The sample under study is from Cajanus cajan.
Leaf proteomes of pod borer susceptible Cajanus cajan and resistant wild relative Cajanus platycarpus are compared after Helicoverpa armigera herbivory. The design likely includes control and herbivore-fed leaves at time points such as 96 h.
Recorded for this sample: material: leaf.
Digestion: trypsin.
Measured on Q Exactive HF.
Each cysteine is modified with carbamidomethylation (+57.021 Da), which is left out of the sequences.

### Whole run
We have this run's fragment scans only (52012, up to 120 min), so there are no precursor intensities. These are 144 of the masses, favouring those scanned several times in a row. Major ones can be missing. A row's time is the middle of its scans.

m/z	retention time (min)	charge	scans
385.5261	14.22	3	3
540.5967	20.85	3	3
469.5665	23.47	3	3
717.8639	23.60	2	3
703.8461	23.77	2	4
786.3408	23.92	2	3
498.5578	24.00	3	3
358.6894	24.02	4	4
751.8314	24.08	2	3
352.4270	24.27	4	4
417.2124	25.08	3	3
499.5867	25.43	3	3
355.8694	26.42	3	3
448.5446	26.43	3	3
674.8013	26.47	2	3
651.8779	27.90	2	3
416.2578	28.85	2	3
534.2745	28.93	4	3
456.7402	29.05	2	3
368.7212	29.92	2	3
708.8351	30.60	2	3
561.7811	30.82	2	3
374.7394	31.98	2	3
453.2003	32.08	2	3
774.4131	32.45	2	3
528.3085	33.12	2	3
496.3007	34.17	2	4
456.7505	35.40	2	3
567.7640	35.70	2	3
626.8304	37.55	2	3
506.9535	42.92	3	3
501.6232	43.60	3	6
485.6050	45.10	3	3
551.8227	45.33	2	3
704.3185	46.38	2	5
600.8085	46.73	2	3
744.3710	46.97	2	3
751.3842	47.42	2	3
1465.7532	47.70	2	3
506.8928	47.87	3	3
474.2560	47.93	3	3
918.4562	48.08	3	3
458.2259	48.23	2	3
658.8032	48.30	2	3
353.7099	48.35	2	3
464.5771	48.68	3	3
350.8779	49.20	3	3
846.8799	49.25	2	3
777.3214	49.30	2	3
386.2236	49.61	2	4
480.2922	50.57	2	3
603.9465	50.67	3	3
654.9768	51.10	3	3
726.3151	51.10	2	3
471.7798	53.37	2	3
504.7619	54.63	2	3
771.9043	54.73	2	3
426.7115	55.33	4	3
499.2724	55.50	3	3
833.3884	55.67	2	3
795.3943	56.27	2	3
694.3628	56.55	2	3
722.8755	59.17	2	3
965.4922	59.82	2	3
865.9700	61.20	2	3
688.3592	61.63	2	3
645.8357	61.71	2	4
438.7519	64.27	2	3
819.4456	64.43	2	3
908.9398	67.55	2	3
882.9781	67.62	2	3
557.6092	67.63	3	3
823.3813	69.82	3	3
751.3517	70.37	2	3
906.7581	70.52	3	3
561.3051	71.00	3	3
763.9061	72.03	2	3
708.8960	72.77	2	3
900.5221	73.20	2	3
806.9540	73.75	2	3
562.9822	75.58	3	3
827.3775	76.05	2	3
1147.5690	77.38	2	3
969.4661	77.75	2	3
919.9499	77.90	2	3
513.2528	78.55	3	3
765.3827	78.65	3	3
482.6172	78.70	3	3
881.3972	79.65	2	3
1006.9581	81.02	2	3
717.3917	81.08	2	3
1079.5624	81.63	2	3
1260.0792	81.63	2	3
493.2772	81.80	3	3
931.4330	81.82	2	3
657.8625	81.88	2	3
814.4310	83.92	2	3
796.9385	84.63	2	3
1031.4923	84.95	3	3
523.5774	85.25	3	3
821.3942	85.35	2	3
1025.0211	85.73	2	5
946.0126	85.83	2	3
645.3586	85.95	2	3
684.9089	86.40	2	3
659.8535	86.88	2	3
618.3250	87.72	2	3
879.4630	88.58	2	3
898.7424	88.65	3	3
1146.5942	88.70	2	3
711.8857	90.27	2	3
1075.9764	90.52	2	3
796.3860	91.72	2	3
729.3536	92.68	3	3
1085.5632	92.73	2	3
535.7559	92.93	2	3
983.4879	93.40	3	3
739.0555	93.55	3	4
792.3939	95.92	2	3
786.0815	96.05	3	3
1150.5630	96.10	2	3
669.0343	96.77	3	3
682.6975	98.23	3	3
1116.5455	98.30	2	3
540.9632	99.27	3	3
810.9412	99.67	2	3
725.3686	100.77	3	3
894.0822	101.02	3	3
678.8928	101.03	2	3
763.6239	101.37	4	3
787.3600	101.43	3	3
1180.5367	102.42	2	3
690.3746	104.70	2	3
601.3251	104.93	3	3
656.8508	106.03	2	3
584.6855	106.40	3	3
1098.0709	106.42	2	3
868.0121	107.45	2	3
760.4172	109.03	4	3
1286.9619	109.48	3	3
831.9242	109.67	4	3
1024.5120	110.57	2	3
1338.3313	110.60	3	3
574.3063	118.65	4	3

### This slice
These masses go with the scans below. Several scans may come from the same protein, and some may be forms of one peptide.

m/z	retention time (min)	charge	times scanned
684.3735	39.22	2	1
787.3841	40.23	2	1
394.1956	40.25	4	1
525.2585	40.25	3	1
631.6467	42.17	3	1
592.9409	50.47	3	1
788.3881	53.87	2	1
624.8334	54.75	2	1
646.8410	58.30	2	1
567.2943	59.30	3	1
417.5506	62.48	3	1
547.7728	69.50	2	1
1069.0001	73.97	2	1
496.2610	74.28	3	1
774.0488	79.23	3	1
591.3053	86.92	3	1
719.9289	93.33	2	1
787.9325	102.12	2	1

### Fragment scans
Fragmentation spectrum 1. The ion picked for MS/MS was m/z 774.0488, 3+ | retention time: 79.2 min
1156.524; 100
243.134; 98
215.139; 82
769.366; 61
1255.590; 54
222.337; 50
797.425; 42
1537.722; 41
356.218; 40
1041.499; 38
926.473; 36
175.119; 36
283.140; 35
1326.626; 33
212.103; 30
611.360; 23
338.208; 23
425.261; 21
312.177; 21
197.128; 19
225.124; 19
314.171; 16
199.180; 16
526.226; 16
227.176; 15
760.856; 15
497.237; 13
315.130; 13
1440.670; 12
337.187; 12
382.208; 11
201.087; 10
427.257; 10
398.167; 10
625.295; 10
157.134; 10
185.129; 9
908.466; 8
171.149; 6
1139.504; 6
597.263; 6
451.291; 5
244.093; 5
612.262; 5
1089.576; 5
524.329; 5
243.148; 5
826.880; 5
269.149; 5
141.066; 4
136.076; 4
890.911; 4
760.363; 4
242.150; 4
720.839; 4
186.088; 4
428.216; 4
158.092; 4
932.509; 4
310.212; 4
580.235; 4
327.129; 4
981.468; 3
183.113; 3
Peak annotations: {"157.134": "internal-LA-CO", "158.092": "y1-NH3+", "175.119": "y1+", "185.129": "internal-LA", "186.088": "internal-NA", "199.180": "internal-LL-CO", "212.103": "internal-PN", "215.139": "a2+", "225.124": "b2-H2O+", "227.176": "internal-LL", "242.150": "internal-LAG", "243.134": "b2+", "244.093": "internal-GAD", "283.140": "internal-PNA", "312.177": "y2+", "315.130": "internal-AGAD", "327.129": "internal-DPN", "338.208": "b3-H2O+", "356.218": "b3+", "382.208": "internal-PNAV", "398.167": "internal-ADPN", "425.261": "y3+", "451.291": "b4-H2O+", "497.237": "internal-PNAVD", "524.329": "y4+", "611.360": "y5+", "612.262": "internal-PNAVDD", "720.839": "y13++", "760.363": "y14-H2O++", "760.856": "y14-NH3++", "769.366": "y14++", "797.425": "y7+", "826.880": "y15++", "890.911": "y17++", "908.466": "y8-H2O+", "926.473": "y8+", "1041.499": "y9+", "1139.504": "y10-NH3+", "1156.524": "y10+", "1255.590": "y11+", "1326.626": "y12+", "1440.670": "y13+", "1537.722": "y14+"}
Possible peptides:
  ELLLAGADPNAVDDEGESVLHR: 99%
From: RING-type E3 ubiquitin transferase (KK1_032431, A0A151RTW9)

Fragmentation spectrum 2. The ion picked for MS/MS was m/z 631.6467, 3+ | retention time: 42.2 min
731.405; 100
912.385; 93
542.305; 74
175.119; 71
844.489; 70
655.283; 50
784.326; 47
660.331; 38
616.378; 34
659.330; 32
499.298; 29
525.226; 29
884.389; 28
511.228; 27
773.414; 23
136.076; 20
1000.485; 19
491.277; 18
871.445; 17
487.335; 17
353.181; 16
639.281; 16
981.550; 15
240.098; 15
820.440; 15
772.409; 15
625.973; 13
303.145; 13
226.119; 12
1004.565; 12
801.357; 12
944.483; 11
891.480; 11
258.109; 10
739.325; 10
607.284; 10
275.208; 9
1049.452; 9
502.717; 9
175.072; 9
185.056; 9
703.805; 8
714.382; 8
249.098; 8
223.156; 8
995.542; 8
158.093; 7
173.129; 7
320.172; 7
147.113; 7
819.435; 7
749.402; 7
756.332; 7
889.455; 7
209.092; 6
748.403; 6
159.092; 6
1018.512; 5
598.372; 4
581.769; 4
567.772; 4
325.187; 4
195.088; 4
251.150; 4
Peak annotations: {"136.076": "imm Y", "158.093": "y1-NH3+", "175.119": "y1+", "223.156": "internal-HL-CO", "240.098": "internal-EQ-H2O", "251.150": "internal-HL", "258.109": "internal-EQ", "303.145": "b2-NH3+", "320.172": "b2+", "487.335": "y4+", "491.277": "y8++", "525.226": "b8++", "581.769": "b9++", "598.372": "y5-H2O+", "616.378": "y5+", "625.973": "precursor-NH3+++", "639.281": "b10++", "655.283": "b5+", "703.805": "b11++", "714.382": "y6-NH3+", "731.405": "y6+", "739.325": "b12++", "756.332": "a6+", "784.326": "b6+", "844.489": "y7+", "884.389": "a7+", "912.385": "b7+", "981.550": "y8+", "1049.452": "b8+"}
Possible peptides:
  YRYGDEQHLDEALKR: 99%
From: Thylakoid membrane protein slr0575 family (KK1_029773, A0A151S154)

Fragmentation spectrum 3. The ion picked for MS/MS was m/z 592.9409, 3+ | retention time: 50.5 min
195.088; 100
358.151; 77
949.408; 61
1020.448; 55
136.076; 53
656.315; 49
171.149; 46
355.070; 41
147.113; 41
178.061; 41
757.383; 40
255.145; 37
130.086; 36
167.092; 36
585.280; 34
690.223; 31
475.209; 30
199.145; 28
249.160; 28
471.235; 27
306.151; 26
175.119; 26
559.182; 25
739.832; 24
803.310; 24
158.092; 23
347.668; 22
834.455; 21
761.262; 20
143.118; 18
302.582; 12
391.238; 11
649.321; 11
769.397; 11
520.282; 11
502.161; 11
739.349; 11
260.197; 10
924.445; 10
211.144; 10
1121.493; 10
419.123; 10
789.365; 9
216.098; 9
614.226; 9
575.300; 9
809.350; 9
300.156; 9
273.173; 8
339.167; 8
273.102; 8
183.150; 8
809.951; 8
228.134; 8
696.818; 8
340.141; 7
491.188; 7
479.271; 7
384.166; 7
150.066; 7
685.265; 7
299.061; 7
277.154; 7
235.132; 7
Peak annotations: no ion series assigned
Possible peptides: not identified

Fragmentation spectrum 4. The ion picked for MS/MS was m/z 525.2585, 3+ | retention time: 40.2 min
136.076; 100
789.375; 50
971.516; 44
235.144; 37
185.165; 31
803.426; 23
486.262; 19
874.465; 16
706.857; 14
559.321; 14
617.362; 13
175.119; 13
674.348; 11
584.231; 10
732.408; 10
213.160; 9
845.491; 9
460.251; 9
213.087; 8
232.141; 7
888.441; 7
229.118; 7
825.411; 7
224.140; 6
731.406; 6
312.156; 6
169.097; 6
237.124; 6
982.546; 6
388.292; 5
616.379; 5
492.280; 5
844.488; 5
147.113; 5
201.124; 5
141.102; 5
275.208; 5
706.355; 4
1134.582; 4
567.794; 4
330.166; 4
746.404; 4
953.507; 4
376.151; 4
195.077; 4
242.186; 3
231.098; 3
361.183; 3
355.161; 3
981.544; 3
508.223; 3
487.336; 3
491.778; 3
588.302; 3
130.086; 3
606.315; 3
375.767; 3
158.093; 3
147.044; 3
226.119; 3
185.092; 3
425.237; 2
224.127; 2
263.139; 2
Compared with scan 2, the neutral mass is about 319.16 Da lighter. Shared peaks include scan 2's y1+, y4+, y5+, y6+, y7+ and y8+.
Peak annotations: {"136.076": "imm Y", "158.093": "y1-NH3+", "175.119": "y1+", "487.336": "y4+", "616.379": "y5+", "731.406": "y6+", "844.488": "y7+", "981.544": "y8+"}
Possible peptides:
  YGDEQHLDEALKR: 99%
From: Thylakoid membrane protein slr0575 family (KK1_029773, A0A151S154)

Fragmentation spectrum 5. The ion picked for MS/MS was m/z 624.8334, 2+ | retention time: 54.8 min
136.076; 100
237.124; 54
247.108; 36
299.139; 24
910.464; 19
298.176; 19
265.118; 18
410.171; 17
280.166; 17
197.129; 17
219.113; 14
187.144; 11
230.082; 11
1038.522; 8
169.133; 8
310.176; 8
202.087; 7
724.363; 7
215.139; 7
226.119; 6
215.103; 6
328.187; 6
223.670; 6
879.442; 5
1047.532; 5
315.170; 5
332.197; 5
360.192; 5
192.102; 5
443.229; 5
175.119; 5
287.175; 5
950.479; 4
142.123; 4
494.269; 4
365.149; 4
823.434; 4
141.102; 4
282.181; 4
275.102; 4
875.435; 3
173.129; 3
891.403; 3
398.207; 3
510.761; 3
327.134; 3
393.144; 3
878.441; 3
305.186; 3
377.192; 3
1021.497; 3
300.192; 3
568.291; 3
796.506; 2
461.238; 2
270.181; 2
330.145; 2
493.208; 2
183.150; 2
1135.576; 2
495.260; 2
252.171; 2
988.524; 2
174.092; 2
Peak annotations: {"175.119": "y1+", "183.150": "a2+", "494.269": "y4+", "510.761": "y9-H2O++", "568.291": "y10++", "724.363": "y6+", "823.434": "y7+", "910.464": "y8+", "1021.497": "y9-NH3+", "1038.522": "y9+", "1135.576": "y10+"}
Possible peptides:
  IPQSVTEATFR: 90%
From: RNA-binding protein C660.15 family (KK1_013153, A0A151TII3)

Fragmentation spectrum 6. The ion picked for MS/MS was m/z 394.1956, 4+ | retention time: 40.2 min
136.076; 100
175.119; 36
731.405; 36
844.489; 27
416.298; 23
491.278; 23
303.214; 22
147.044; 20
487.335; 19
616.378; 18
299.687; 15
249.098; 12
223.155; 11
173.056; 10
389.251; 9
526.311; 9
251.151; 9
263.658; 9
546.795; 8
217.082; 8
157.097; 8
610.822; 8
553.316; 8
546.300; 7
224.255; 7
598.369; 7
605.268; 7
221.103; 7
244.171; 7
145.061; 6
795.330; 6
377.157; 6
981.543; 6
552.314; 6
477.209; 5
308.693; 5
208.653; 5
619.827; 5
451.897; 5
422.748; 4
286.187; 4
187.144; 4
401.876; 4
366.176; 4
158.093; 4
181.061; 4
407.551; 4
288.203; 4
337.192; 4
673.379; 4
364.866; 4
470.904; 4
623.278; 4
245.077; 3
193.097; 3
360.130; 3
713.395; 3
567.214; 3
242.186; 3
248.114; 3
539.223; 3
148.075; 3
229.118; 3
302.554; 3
The same neutral mass as scan 4, in a different charge state and at about the same time. Recurring here: scan 4's y1+, y4+, y5+, y6+, y7+ and y8+.
Peak annotations: {"136.076": "imm Y", "145.061": "internal-GD-CO", "158.093": "y1-NH3+", "173.056": "internal-GD", "175.119": "y1+", "193.097": "a2+", "208.653": "y3++", "217.082": "internal-DE-CO", "223.155": "internal-HL-CO", "229.118": "internal-LD", "242.186": "internal-LK", "244.171": "y4++", "245.077": "internal-DE", "251.151": "internal-HL", "286.187": "y2-NH3+", "299.687": "y5-H2O++", "303.214": "y2+", "308.693": "y5++", "366.176": "internal-HLD", "416.298": "y3+", "422.748": "y7++", "451.897": "y11+++", "470.904": "y12+++", "487.335": "y4+", "491.278": "y8++", "546.300": "y9-H2O++", "546.795": "y9-NH3++", "598.369": "y5-H2O+", "610.822": "y10-H2O++", "616.378": "y5+", "619.827": "y10++", "713.395": "y6-H2O+", "731.405": "y6+", "844.489": "y7+", "981.543": "y8+"}
Possible peptides:
  YGDEQHLDEALKR: 99%
From: Thylakoid membrane protein slr0575 family (KK1_029773, A0A151S154)

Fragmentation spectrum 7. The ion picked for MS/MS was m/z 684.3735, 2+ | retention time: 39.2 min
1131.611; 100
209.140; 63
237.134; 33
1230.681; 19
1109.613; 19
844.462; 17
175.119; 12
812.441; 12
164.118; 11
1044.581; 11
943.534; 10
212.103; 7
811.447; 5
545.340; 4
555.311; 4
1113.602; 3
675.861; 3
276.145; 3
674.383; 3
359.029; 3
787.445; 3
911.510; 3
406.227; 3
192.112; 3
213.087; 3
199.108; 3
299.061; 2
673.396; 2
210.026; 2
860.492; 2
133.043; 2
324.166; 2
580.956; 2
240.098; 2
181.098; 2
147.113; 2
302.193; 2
Peak annotations: {"175.119": "y1+", "209.140": "a2+", "237.134": "b2+", "324.166": "b3+", "673.396": "y6+", "675.861": "precursor-NH3++", "787.445": "y7+", "844.462": "y8+", "943.534": "y9+", "1044.581": "y10+", "1113.602": "y11-H2O+", "1131.611": "y11+", "1230.681": "y12+"}
Possible peptides:
  HVSTVGNSVQALR: 99%
From: RING-type E3 ubiquitin transferase (KK1_032431, A0A151RTW9)

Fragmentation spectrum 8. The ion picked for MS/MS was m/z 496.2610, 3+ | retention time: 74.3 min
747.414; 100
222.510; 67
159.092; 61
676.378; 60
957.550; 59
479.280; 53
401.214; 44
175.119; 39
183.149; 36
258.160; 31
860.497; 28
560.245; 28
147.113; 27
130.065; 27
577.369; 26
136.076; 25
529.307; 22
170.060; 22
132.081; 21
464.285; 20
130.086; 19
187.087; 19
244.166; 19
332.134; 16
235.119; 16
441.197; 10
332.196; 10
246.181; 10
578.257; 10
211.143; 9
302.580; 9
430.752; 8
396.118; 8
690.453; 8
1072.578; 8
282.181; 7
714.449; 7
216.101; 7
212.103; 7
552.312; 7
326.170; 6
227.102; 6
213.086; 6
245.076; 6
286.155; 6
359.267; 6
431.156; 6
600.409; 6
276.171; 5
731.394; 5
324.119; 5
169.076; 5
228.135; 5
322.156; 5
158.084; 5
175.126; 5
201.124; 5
Peak annotations: {"159.092": "imm W", "175.119": "y1+", "183.149": "internal-PL-CO", "211.143": "internal-PL", "213.086": "internal-DP", "227.102": "internal-PE", "245.076": "internal-ED", "258.160": "a2+", "276.171": "internal-FK", "282.181": "internal-PLA", "286.155": "b2+", "326.170": "internal-DPL", "332.196": "internal-LAF", "401.214": "y3+", "430.752": "y7++", "431.156": "internal-WED", "479.280": "y8++", "529.307": "y4+", "676.378": "y5+", "747.414": "y6+", "860.497": "y7+", "957.550": "y8+", "1072.578": "y9+"}
Possible peptides:
  VWEDPLAFKPER: 98%
From: Cytochrome P450 89A2 (KK1_014363, A0A151SVX3)

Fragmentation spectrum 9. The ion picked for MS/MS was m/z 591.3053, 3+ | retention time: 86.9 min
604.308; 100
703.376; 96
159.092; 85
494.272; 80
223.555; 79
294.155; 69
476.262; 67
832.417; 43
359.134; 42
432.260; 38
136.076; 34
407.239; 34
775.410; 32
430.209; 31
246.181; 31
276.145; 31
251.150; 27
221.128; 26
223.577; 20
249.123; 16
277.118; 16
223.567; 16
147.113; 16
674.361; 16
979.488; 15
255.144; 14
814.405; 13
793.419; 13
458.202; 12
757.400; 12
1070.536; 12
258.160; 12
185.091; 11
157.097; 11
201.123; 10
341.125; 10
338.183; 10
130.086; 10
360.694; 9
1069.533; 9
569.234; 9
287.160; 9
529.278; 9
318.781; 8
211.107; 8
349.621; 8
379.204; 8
Peak annotations: {"130.086": "y1-NH3+", "147.113": "y1+", "157.097": "b2+", "159.092": "imm W", "185.091": "internal-SP", "201.123": "internal-LS", "221.128": "internal-TF-CO", "246.181": "y2+", "249.123": "internal-TF", "251.150": "internal-HL", "276.145": "b3-H2O+", "277.118": "internal-FE", "287.160": "b6-H2O++", "294.155": "b3+", "338.183": "internal-HLS", "359.134": "internal-GDW", "407.239": "b4+", "432.260": "y3+", "458.202": "internal-VGDW", "476.262": "b5-H2O+", "494.272": "b5+", "529.278": "y4-H2O+", "604.308": "y5+", "674.361": "b7-H2O+", "703.376": "y6+", "775.410": "b8-H2O+", "793.419": "b8+", "814.405": "y7-H2O+", "832.417": "y7+", "979.488": "y8+", "1069.533": "b10+", "1070.536": "b10+ isotope"}
Possible peptides:
  GVHLSPTTFEVGDWVK: 99%
From: RING-type E3 ubiquitin transferase (KK1_032431, A0A151RTW9)

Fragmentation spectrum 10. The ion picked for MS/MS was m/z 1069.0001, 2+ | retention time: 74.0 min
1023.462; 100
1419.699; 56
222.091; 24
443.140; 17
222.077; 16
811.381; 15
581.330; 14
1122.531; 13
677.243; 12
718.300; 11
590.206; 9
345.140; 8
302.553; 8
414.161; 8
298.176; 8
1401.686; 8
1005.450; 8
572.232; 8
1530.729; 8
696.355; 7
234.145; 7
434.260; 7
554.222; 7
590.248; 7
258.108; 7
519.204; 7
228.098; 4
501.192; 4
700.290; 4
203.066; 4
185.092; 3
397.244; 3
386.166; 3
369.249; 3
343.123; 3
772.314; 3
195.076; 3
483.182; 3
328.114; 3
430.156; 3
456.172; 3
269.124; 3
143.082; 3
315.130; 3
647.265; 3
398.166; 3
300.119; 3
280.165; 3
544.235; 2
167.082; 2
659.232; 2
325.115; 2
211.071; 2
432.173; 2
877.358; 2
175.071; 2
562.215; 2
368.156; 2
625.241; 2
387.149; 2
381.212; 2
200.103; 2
Peak annotations: {"143.082": "b2+", "167.082": "internal-PS-H2O", "175.071": "internal-SS", "185.092": "internal-PS", "200.103": "internal-AQ", "203.066": "internal-DS", "234.145": "y2+", "258.108": "b3+", "280.165": "internal-PSL-H2O", "298.176": "internal-PSL", "328.114": "internal-PDD", "345.140": "b4+", "397.244": "internal-PSLV", "414.161": "b5-H2O+", "432.173": "b5+", "434.260": "y4+", "443.140": "internal-PDDD", "501.192": "b6-H2O+", "519.204": "b6+", "572.232": "b7-H2O+", "581.330": "y5+", "590.206": "internal-PDDDF", "677.243": "internal-PDDDFS", "696.355": "y6+", "700.290": "b8-H2O+", "718.300": "b8+", "811.381": "y7+", "1005.450": "y9-H2O+", "1023.462": "y9+", "1122.531": "y10+", "1401.686": "y13-H2O+", "1419.699": "y13+", "1530.729": "y14-NH3+"}
Possible peptides:
  AADSSSAQPSLVPDDDFSISK: 99%
From: Thylakoid membrane protein slr0575 family (KK1_029773, A0A151S154)

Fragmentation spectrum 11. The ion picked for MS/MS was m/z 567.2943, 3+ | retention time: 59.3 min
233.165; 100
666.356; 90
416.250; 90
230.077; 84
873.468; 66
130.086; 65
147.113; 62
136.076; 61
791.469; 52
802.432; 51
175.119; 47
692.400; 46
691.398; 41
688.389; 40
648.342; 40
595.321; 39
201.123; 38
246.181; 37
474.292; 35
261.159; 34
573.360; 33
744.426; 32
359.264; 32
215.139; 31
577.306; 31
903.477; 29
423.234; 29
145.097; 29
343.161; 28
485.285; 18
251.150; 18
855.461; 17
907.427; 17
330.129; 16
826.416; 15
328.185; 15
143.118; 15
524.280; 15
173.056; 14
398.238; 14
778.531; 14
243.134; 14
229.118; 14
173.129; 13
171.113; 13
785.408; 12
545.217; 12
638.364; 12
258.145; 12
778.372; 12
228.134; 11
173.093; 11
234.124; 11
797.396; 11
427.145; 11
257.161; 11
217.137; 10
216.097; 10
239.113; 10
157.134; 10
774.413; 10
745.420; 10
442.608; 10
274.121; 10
Peak annotations: {"130.086": "y1-NH3+", "145.097": "a2+", "147.113": "y1+", "173.093": "b2+", "246.181": "y2+", "274.121": "internal-AAM", "328.185": "internal-VDL", "330.129": "internal-DVD", "359.264": "y3+", "423.234": "b4+", "474.292": "y4+", "524.280": "b5+", "573.360": "y5+", "577.306": "b6-H2O+", "595.321": "b6+", "638.364": "a7+", "648.342": "b7-H2O+", "666.356": "b7+", "688.389": "y6+", "785.408": "y7-NH3+", "797.396": "b8+", "802.432": "y7+", "903.477": "y8+"}
Possible peptides:
  TALHTAAMTNDVDLVK: 99%
From: RING-type E3 ubiquitin transferase (KK1_032431, A0A151RTW9)

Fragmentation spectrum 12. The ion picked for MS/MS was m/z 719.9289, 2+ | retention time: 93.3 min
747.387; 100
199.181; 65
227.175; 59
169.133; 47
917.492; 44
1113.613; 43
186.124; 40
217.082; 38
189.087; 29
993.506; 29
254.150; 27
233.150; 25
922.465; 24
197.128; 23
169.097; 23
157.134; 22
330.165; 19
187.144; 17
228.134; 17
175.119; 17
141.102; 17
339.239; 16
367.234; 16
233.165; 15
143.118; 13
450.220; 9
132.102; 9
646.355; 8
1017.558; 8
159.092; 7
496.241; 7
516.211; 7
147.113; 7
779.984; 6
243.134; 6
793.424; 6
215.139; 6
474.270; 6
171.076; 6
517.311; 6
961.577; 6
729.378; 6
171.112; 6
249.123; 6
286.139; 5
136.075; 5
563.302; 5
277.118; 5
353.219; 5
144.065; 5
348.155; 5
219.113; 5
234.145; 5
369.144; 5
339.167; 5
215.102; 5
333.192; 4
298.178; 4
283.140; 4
Peak annotations: {"147.113": "y1+", "199.181": "a2+", "227.175": "b2+", "234.145": "y2+", "254.150": "internal-PVG", "298.178": "internal-LPS", "330.165": "internal-LSE", "353.219": "internal-VPVG", "367.234": "internal-PVGL", "450.220": "y4+", "563.302": "y5+", "729.378": "y7-H2O+", "747.387": "y7+", "917.492": "y9+", "1113.613": "y11+"}
Possible peptides:
  LIVPVGLPSLSESK: 99%
From: Protein misato isogeny 1 (KK1_012969, A0A151TI03)

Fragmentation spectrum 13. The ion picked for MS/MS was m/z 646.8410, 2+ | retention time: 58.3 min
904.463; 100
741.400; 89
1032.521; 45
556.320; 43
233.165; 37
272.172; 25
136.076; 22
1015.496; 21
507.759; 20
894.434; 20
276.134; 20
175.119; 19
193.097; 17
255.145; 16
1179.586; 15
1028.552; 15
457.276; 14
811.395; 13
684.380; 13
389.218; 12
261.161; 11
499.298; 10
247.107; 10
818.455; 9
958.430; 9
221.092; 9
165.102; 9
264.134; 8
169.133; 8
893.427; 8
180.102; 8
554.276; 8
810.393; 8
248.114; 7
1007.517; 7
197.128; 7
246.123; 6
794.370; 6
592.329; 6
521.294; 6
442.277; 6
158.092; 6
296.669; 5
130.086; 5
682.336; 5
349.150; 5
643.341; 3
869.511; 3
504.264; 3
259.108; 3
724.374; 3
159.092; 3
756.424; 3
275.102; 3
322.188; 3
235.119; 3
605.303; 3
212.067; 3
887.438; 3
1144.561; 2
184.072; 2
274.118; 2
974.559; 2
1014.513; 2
Peak annotations: {"136.076": "imm Y", "158.092": "y1-NH3+", "175.119": "y1+", "193.097": "internal-YG-CO", "221.092": "internal-YG", "233.165": "a2+", "255.145": "y2-NH3+", "261.161": "b2+", "272.172": "y2+", "276.134": "internal-FQ", "349.150": "internal-QYG", "389.218": "b3+", "442.277": "y4+", "499.298": "y5+", "556.320": "y6+", "684.380": "y7+", "724.374": "y8-NH3+", "741.400": "y8+", "887.438": "y9-NH3+", "904.463": "y9+", "1015.496": "y10-NH3+", "1032.521": "y10+", "1179.586": "y11+"}
Possible peptides:
  IFQYGQGGGIPR: 99%
From: Thylakoid membrane protein slr0575 family (KK1_029773, A0A151S154)

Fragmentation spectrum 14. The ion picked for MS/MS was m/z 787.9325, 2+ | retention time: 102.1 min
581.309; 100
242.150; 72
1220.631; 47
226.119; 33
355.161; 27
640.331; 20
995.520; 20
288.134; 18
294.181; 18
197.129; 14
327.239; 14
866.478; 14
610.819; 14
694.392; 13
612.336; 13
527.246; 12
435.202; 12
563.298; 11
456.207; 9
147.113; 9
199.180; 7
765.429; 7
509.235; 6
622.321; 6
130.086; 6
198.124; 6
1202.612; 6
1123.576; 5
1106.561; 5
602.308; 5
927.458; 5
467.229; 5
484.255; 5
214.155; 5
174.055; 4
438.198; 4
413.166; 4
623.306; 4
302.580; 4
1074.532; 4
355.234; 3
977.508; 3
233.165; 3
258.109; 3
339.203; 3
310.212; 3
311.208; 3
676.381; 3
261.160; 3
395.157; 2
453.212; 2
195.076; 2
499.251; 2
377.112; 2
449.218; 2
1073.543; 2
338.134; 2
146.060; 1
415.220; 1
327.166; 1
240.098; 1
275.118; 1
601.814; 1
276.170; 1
Peak annotations: no ion series assigned
Possible peptides: no reliable match

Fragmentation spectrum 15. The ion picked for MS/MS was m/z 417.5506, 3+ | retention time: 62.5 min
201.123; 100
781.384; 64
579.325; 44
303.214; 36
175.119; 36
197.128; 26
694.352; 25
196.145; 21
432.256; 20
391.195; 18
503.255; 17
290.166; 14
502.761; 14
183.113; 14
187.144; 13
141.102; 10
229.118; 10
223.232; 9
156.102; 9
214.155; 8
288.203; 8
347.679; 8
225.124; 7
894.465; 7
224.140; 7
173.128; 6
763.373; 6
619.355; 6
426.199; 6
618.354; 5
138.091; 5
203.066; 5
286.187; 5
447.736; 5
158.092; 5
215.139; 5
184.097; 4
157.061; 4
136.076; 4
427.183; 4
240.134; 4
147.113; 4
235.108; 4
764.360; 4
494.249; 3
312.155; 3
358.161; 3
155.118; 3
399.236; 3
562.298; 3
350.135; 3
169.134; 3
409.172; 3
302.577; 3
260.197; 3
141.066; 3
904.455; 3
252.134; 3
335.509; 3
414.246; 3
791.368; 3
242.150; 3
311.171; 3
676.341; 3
Peak annotations: {"158.092": "y1-NH3+", "175.119": "y1+", "201.123": "a2+", "203.066": "internal-SD", "214.155": "internal-LQ-CO", "229.118": "b2+", "242.150": "internal-LQ", "286.187": "y2-NH3+", "290.166": "y4++", "303.214": "y2+", "347.679": "y5++", "350.135": "internal-SDF", "391.195": "y6++", "414.246": "y3-H2O+", "432.256": "y3+", "447.736": "y7++", "502.761": "y8-H2O++", "503.255": "y8-NH3++", "562.298": "y4-NH3+", "579.325": "y4+", "676.341": "y5-H2O+", "694.352": "y5+", "763.373": "y6-H2O+", "764.360": "y6-NH3+", "781.384": "y6+", "894.465": "y7+"}
Possible peptides:
  DLQLSDFEKR: 99%
From: Thylakoid membrane protein slr0575 family (KK1_029773, A0A151S154)

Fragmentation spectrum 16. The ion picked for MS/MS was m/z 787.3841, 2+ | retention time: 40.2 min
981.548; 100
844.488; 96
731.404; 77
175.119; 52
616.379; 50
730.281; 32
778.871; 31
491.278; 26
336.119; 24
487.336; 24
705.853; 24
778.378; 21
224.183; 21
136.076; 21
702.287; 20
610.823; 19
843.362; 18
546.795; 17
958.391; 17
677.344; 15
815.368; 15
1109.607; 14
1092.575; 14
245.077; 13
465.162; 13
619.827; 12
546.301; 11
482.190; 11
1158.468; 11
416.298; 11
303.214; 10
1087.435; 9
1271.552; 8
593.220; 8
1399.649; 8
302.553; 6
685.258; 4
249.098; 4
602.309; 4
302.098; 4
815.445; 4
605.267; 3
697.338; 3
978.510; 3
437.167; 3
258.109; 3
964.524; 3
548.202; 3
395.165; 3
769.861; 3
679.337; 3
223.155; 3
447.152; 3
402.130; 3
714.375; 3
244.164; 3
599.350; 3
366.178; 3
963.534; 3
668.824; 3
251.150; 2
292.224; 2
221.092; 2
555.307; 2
The same neutral mass as scan 4, at another charge and at about the same time. The peaks in common include scan 4's y1+, y4+, y5+, y6+, y7+ and y8+.
Peak annotations: {"136.076": "imm Y", "175.119": "y1+", "221.092": "b2+", "223.155": "internal-HL-CO", "245.077": "internal-DE", "251.150": "internal-HL", "258.109": "internal-EQ", "302.098": "internal-GDE", "303.214": "y2+", "336.119": "b3+", "366.178": "internal-HLD", "395.165": "internal-EQH", "416.298": "y3+", "437.167": "a4+", "447.152": "b4-H2O+", "465.162": "b4+", "487.336": "y4+", "491.278": "y8++", "546.301": "y9-H2O++", "546.795": "y9-NH3++", "555.307": "y9++", "593.220": "b5+", "599.350": "y5-NH3+", "610.823": "y10-H2O++", "616.379": "y5+", "619.827": "y10++", "668.824": "y11-NH3++", "677.344": "y11++", "697.338": "y12-NH3++", "702.287": "a6+", "705.853": "y12++", "714.375": "y6-NH3+", "730.281": "b6+", "731.404": "y6+", "778.378": "precursor-H2O++", "778.871": "precursor-NH3++", "815.368": "a7+", "843.362": "b7+", "844.488": "y7+", "958.391": "b8+", "963.534": "y8-H2O+", "964.524": "y8-NH3+", "981.548": "y8+", "1087.435": "b9+", "1092.575": "y9-NH3+", "1109.607": "y9+", "1158.468": "b10+", "1271.552": "b11+", "1399.649": "b12+"}
Possible peptides:
  YGDEQHLDEALKR: 99%
From: Thylakoid membrane protein slr0575 family (KK1_029773, A0A151S154)

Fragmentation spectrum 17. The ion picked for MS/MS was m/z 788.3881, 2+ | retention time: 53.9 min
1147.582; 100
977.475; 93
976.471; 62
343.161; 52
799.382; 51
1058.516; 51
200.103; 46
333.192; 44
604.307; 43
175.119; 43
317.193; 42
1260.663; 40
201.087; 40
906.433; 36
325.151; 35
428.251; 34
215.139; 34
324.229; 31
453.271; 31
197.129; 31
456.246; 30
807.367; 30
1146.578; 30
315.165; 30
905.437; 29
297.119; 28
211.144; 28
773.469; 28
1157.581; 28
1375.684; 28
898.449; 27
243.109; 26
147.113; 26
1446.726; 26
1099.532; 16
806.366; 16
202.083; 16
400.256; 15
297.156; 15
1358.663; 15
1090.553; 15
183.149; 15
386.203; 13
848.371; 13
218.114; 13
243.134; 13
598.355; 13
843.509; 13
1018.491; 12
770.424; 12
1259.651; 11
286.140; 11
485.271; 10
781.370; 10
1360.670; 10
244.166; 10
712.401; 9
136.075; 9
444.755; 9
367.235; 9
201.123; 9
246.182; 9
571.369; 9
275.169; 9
Peak annotations: no ion series assigned
Possible peptides: unassigned

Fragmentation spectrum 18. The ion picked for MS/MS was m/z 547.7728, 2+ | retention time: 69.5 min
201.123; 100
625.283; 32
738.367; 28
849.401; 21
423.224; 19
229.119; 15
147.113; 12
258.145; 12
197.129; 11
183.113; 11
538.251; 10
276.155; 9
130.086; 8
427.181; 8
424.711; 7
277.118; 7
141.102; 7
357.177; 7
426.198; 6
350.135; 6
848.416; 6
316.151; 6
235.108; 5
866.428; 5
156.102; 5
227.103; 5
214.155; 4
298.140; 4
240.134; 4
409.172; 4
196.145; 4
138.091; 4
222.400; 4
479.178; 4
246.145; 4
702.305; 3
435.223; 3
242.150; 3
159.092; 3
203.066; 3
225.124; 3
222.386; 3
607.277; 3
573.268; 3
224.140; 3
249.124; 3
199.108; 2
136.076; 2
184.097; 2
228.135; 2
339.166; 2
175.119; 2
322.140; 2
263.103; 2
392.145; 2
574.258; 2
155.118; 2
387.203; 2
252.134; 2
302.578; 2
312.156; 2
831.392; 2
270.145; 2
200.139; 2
Against scan 15, this peptide measures about 156.10 Da lighter. Shared peaks include scan 15's b2+. Moved by the same mass: that scan's y2+ to 147.113 (y1+ here), y3+ to 276.155 (y2+ here), y4+ to 423.224 (y3+ here), y5+ to 538.251 (y4+ here), y6+ to 625.283 (y5+ here).
Peak annotations: {"130.086": "y1-NH3+", "147.113": "y1+", "201.123": "a2+", "203.066": "internal-SD", "214.155": "internal-LQ-CO", "229.119": "b2+", "235.108": "internal-DF-CO", "242.150": "internal-LQ", "249.124": "internal-FE-CO", "258.145": "y2-H2O+", "263.103": "internal-DF", "276.155": "y2+", "277.118": "internal-FE", "298.140": "internal-LSD-H2O", "316.151": "internal-LSD", "339.166": "b3-H2O+", "350.135": "internal-SDF", "357.177": "b3+", "392.145": "internal-DFE", "423.224": "y3+", "424.711": "y7-H2O++", "479.178": "internal-SDFE", "538.251": "y4+", "607.277": "y5-H2O+", "625.283": "y5+", "738.367": "y6+", "848.416": "y7-H2O+", "849.401": "y7-NH3+", "866.428": "y7+"}
Possible peptides:
  DLQLSDFEK: 99%
From: Thylakoid membrane protein slr0575 family (KK1_029773, A0A151S154)

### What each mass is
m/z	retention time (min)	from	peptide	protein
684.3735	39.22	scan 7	HVSTVGNSVQALR	RING-type E3 ubiquitin transferase (A0A151RTW9)
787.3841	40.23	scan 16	YGDEQHLDEALKR	Thylakoid membrane protein slr0575 family (A0A151S154)
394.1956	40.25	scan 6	YGDEQHLDEALKR	Thylakoid membrane protein slr0575 family (A0A151S154)
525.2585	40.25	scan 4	YGDEQHLDEALKR	Thylakoid membrane protein slr0575 family (A0A151S154)
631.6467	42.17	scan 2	YRYGDEQHLDEALKR	Thylakoid membrane protein slr0575 family (A0A151S154)
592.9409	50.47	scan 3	not assigned	-
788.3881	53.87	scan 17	not assigned	-
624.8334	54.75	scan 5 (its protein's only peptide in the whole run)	IPQSVTEATFR	RNA-binding protein C660.15 family (A0A151TII3) (rests on one peptide)
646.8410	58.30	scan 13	IFQYGQGGGIPR	Thylakoid membrane protein slr0575 family (A0A151S154)
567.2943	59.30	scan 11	TALHTAAMTNDVDLVK	RING-type E3 ubiquitin transferase (A0A151RTW9)
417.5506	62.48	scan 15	DLQLSDFEKR	Thylakoid membrane protein slr0575 family (A0A151S154)
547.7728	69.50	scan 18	DLQLSDFEK	Thylakoid membrane protein slr0575 family (A0A151S154)
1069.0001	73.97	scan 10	AADSSSAQPSLVPDDDFSISK	Thylakoid membrane protein slr0575 family (A0A151S154)
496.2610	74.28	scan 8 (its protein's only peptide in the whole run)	VWEDPLAFKPER	Cytochrome P450 89A2 (A0A151SVX3) (rests on one peptide)
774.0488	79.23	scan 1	ELLLAGADPNAVDDEGESVLHR	RING-type E3 ubiquitin transferase (A0A151RTW9)
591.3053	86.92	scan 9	GVHLSPTTFEVGDWVK	RING-type E3 ubiquitin transferase (A0A151RTW9)
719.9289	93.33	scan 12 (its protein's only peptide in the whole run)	LIVPVGLPSLSESK	Protein misato isogeny 1 (A0A151TI03) (rests on one peptide)
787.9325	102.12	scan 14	not assigned	-

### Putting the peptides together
- Scans 1, 7, 9 and 11: 4 peptides of RING-type E3 ubiquitin transferase (KK1_032431, A0A151RTW9). These scans cover residues 55-67, 590-611, 720-735 and 850-865 of its 1615 residues.
- Scans 2, 4, 6, 10, 13, 15, 16 and 18: 6 peptides of Thylakoid membrane protein slr0575 family (KK1_029773, A0A151S154). These scans cover residues 65-85, 172-198 and 227-236 of its 283 residues.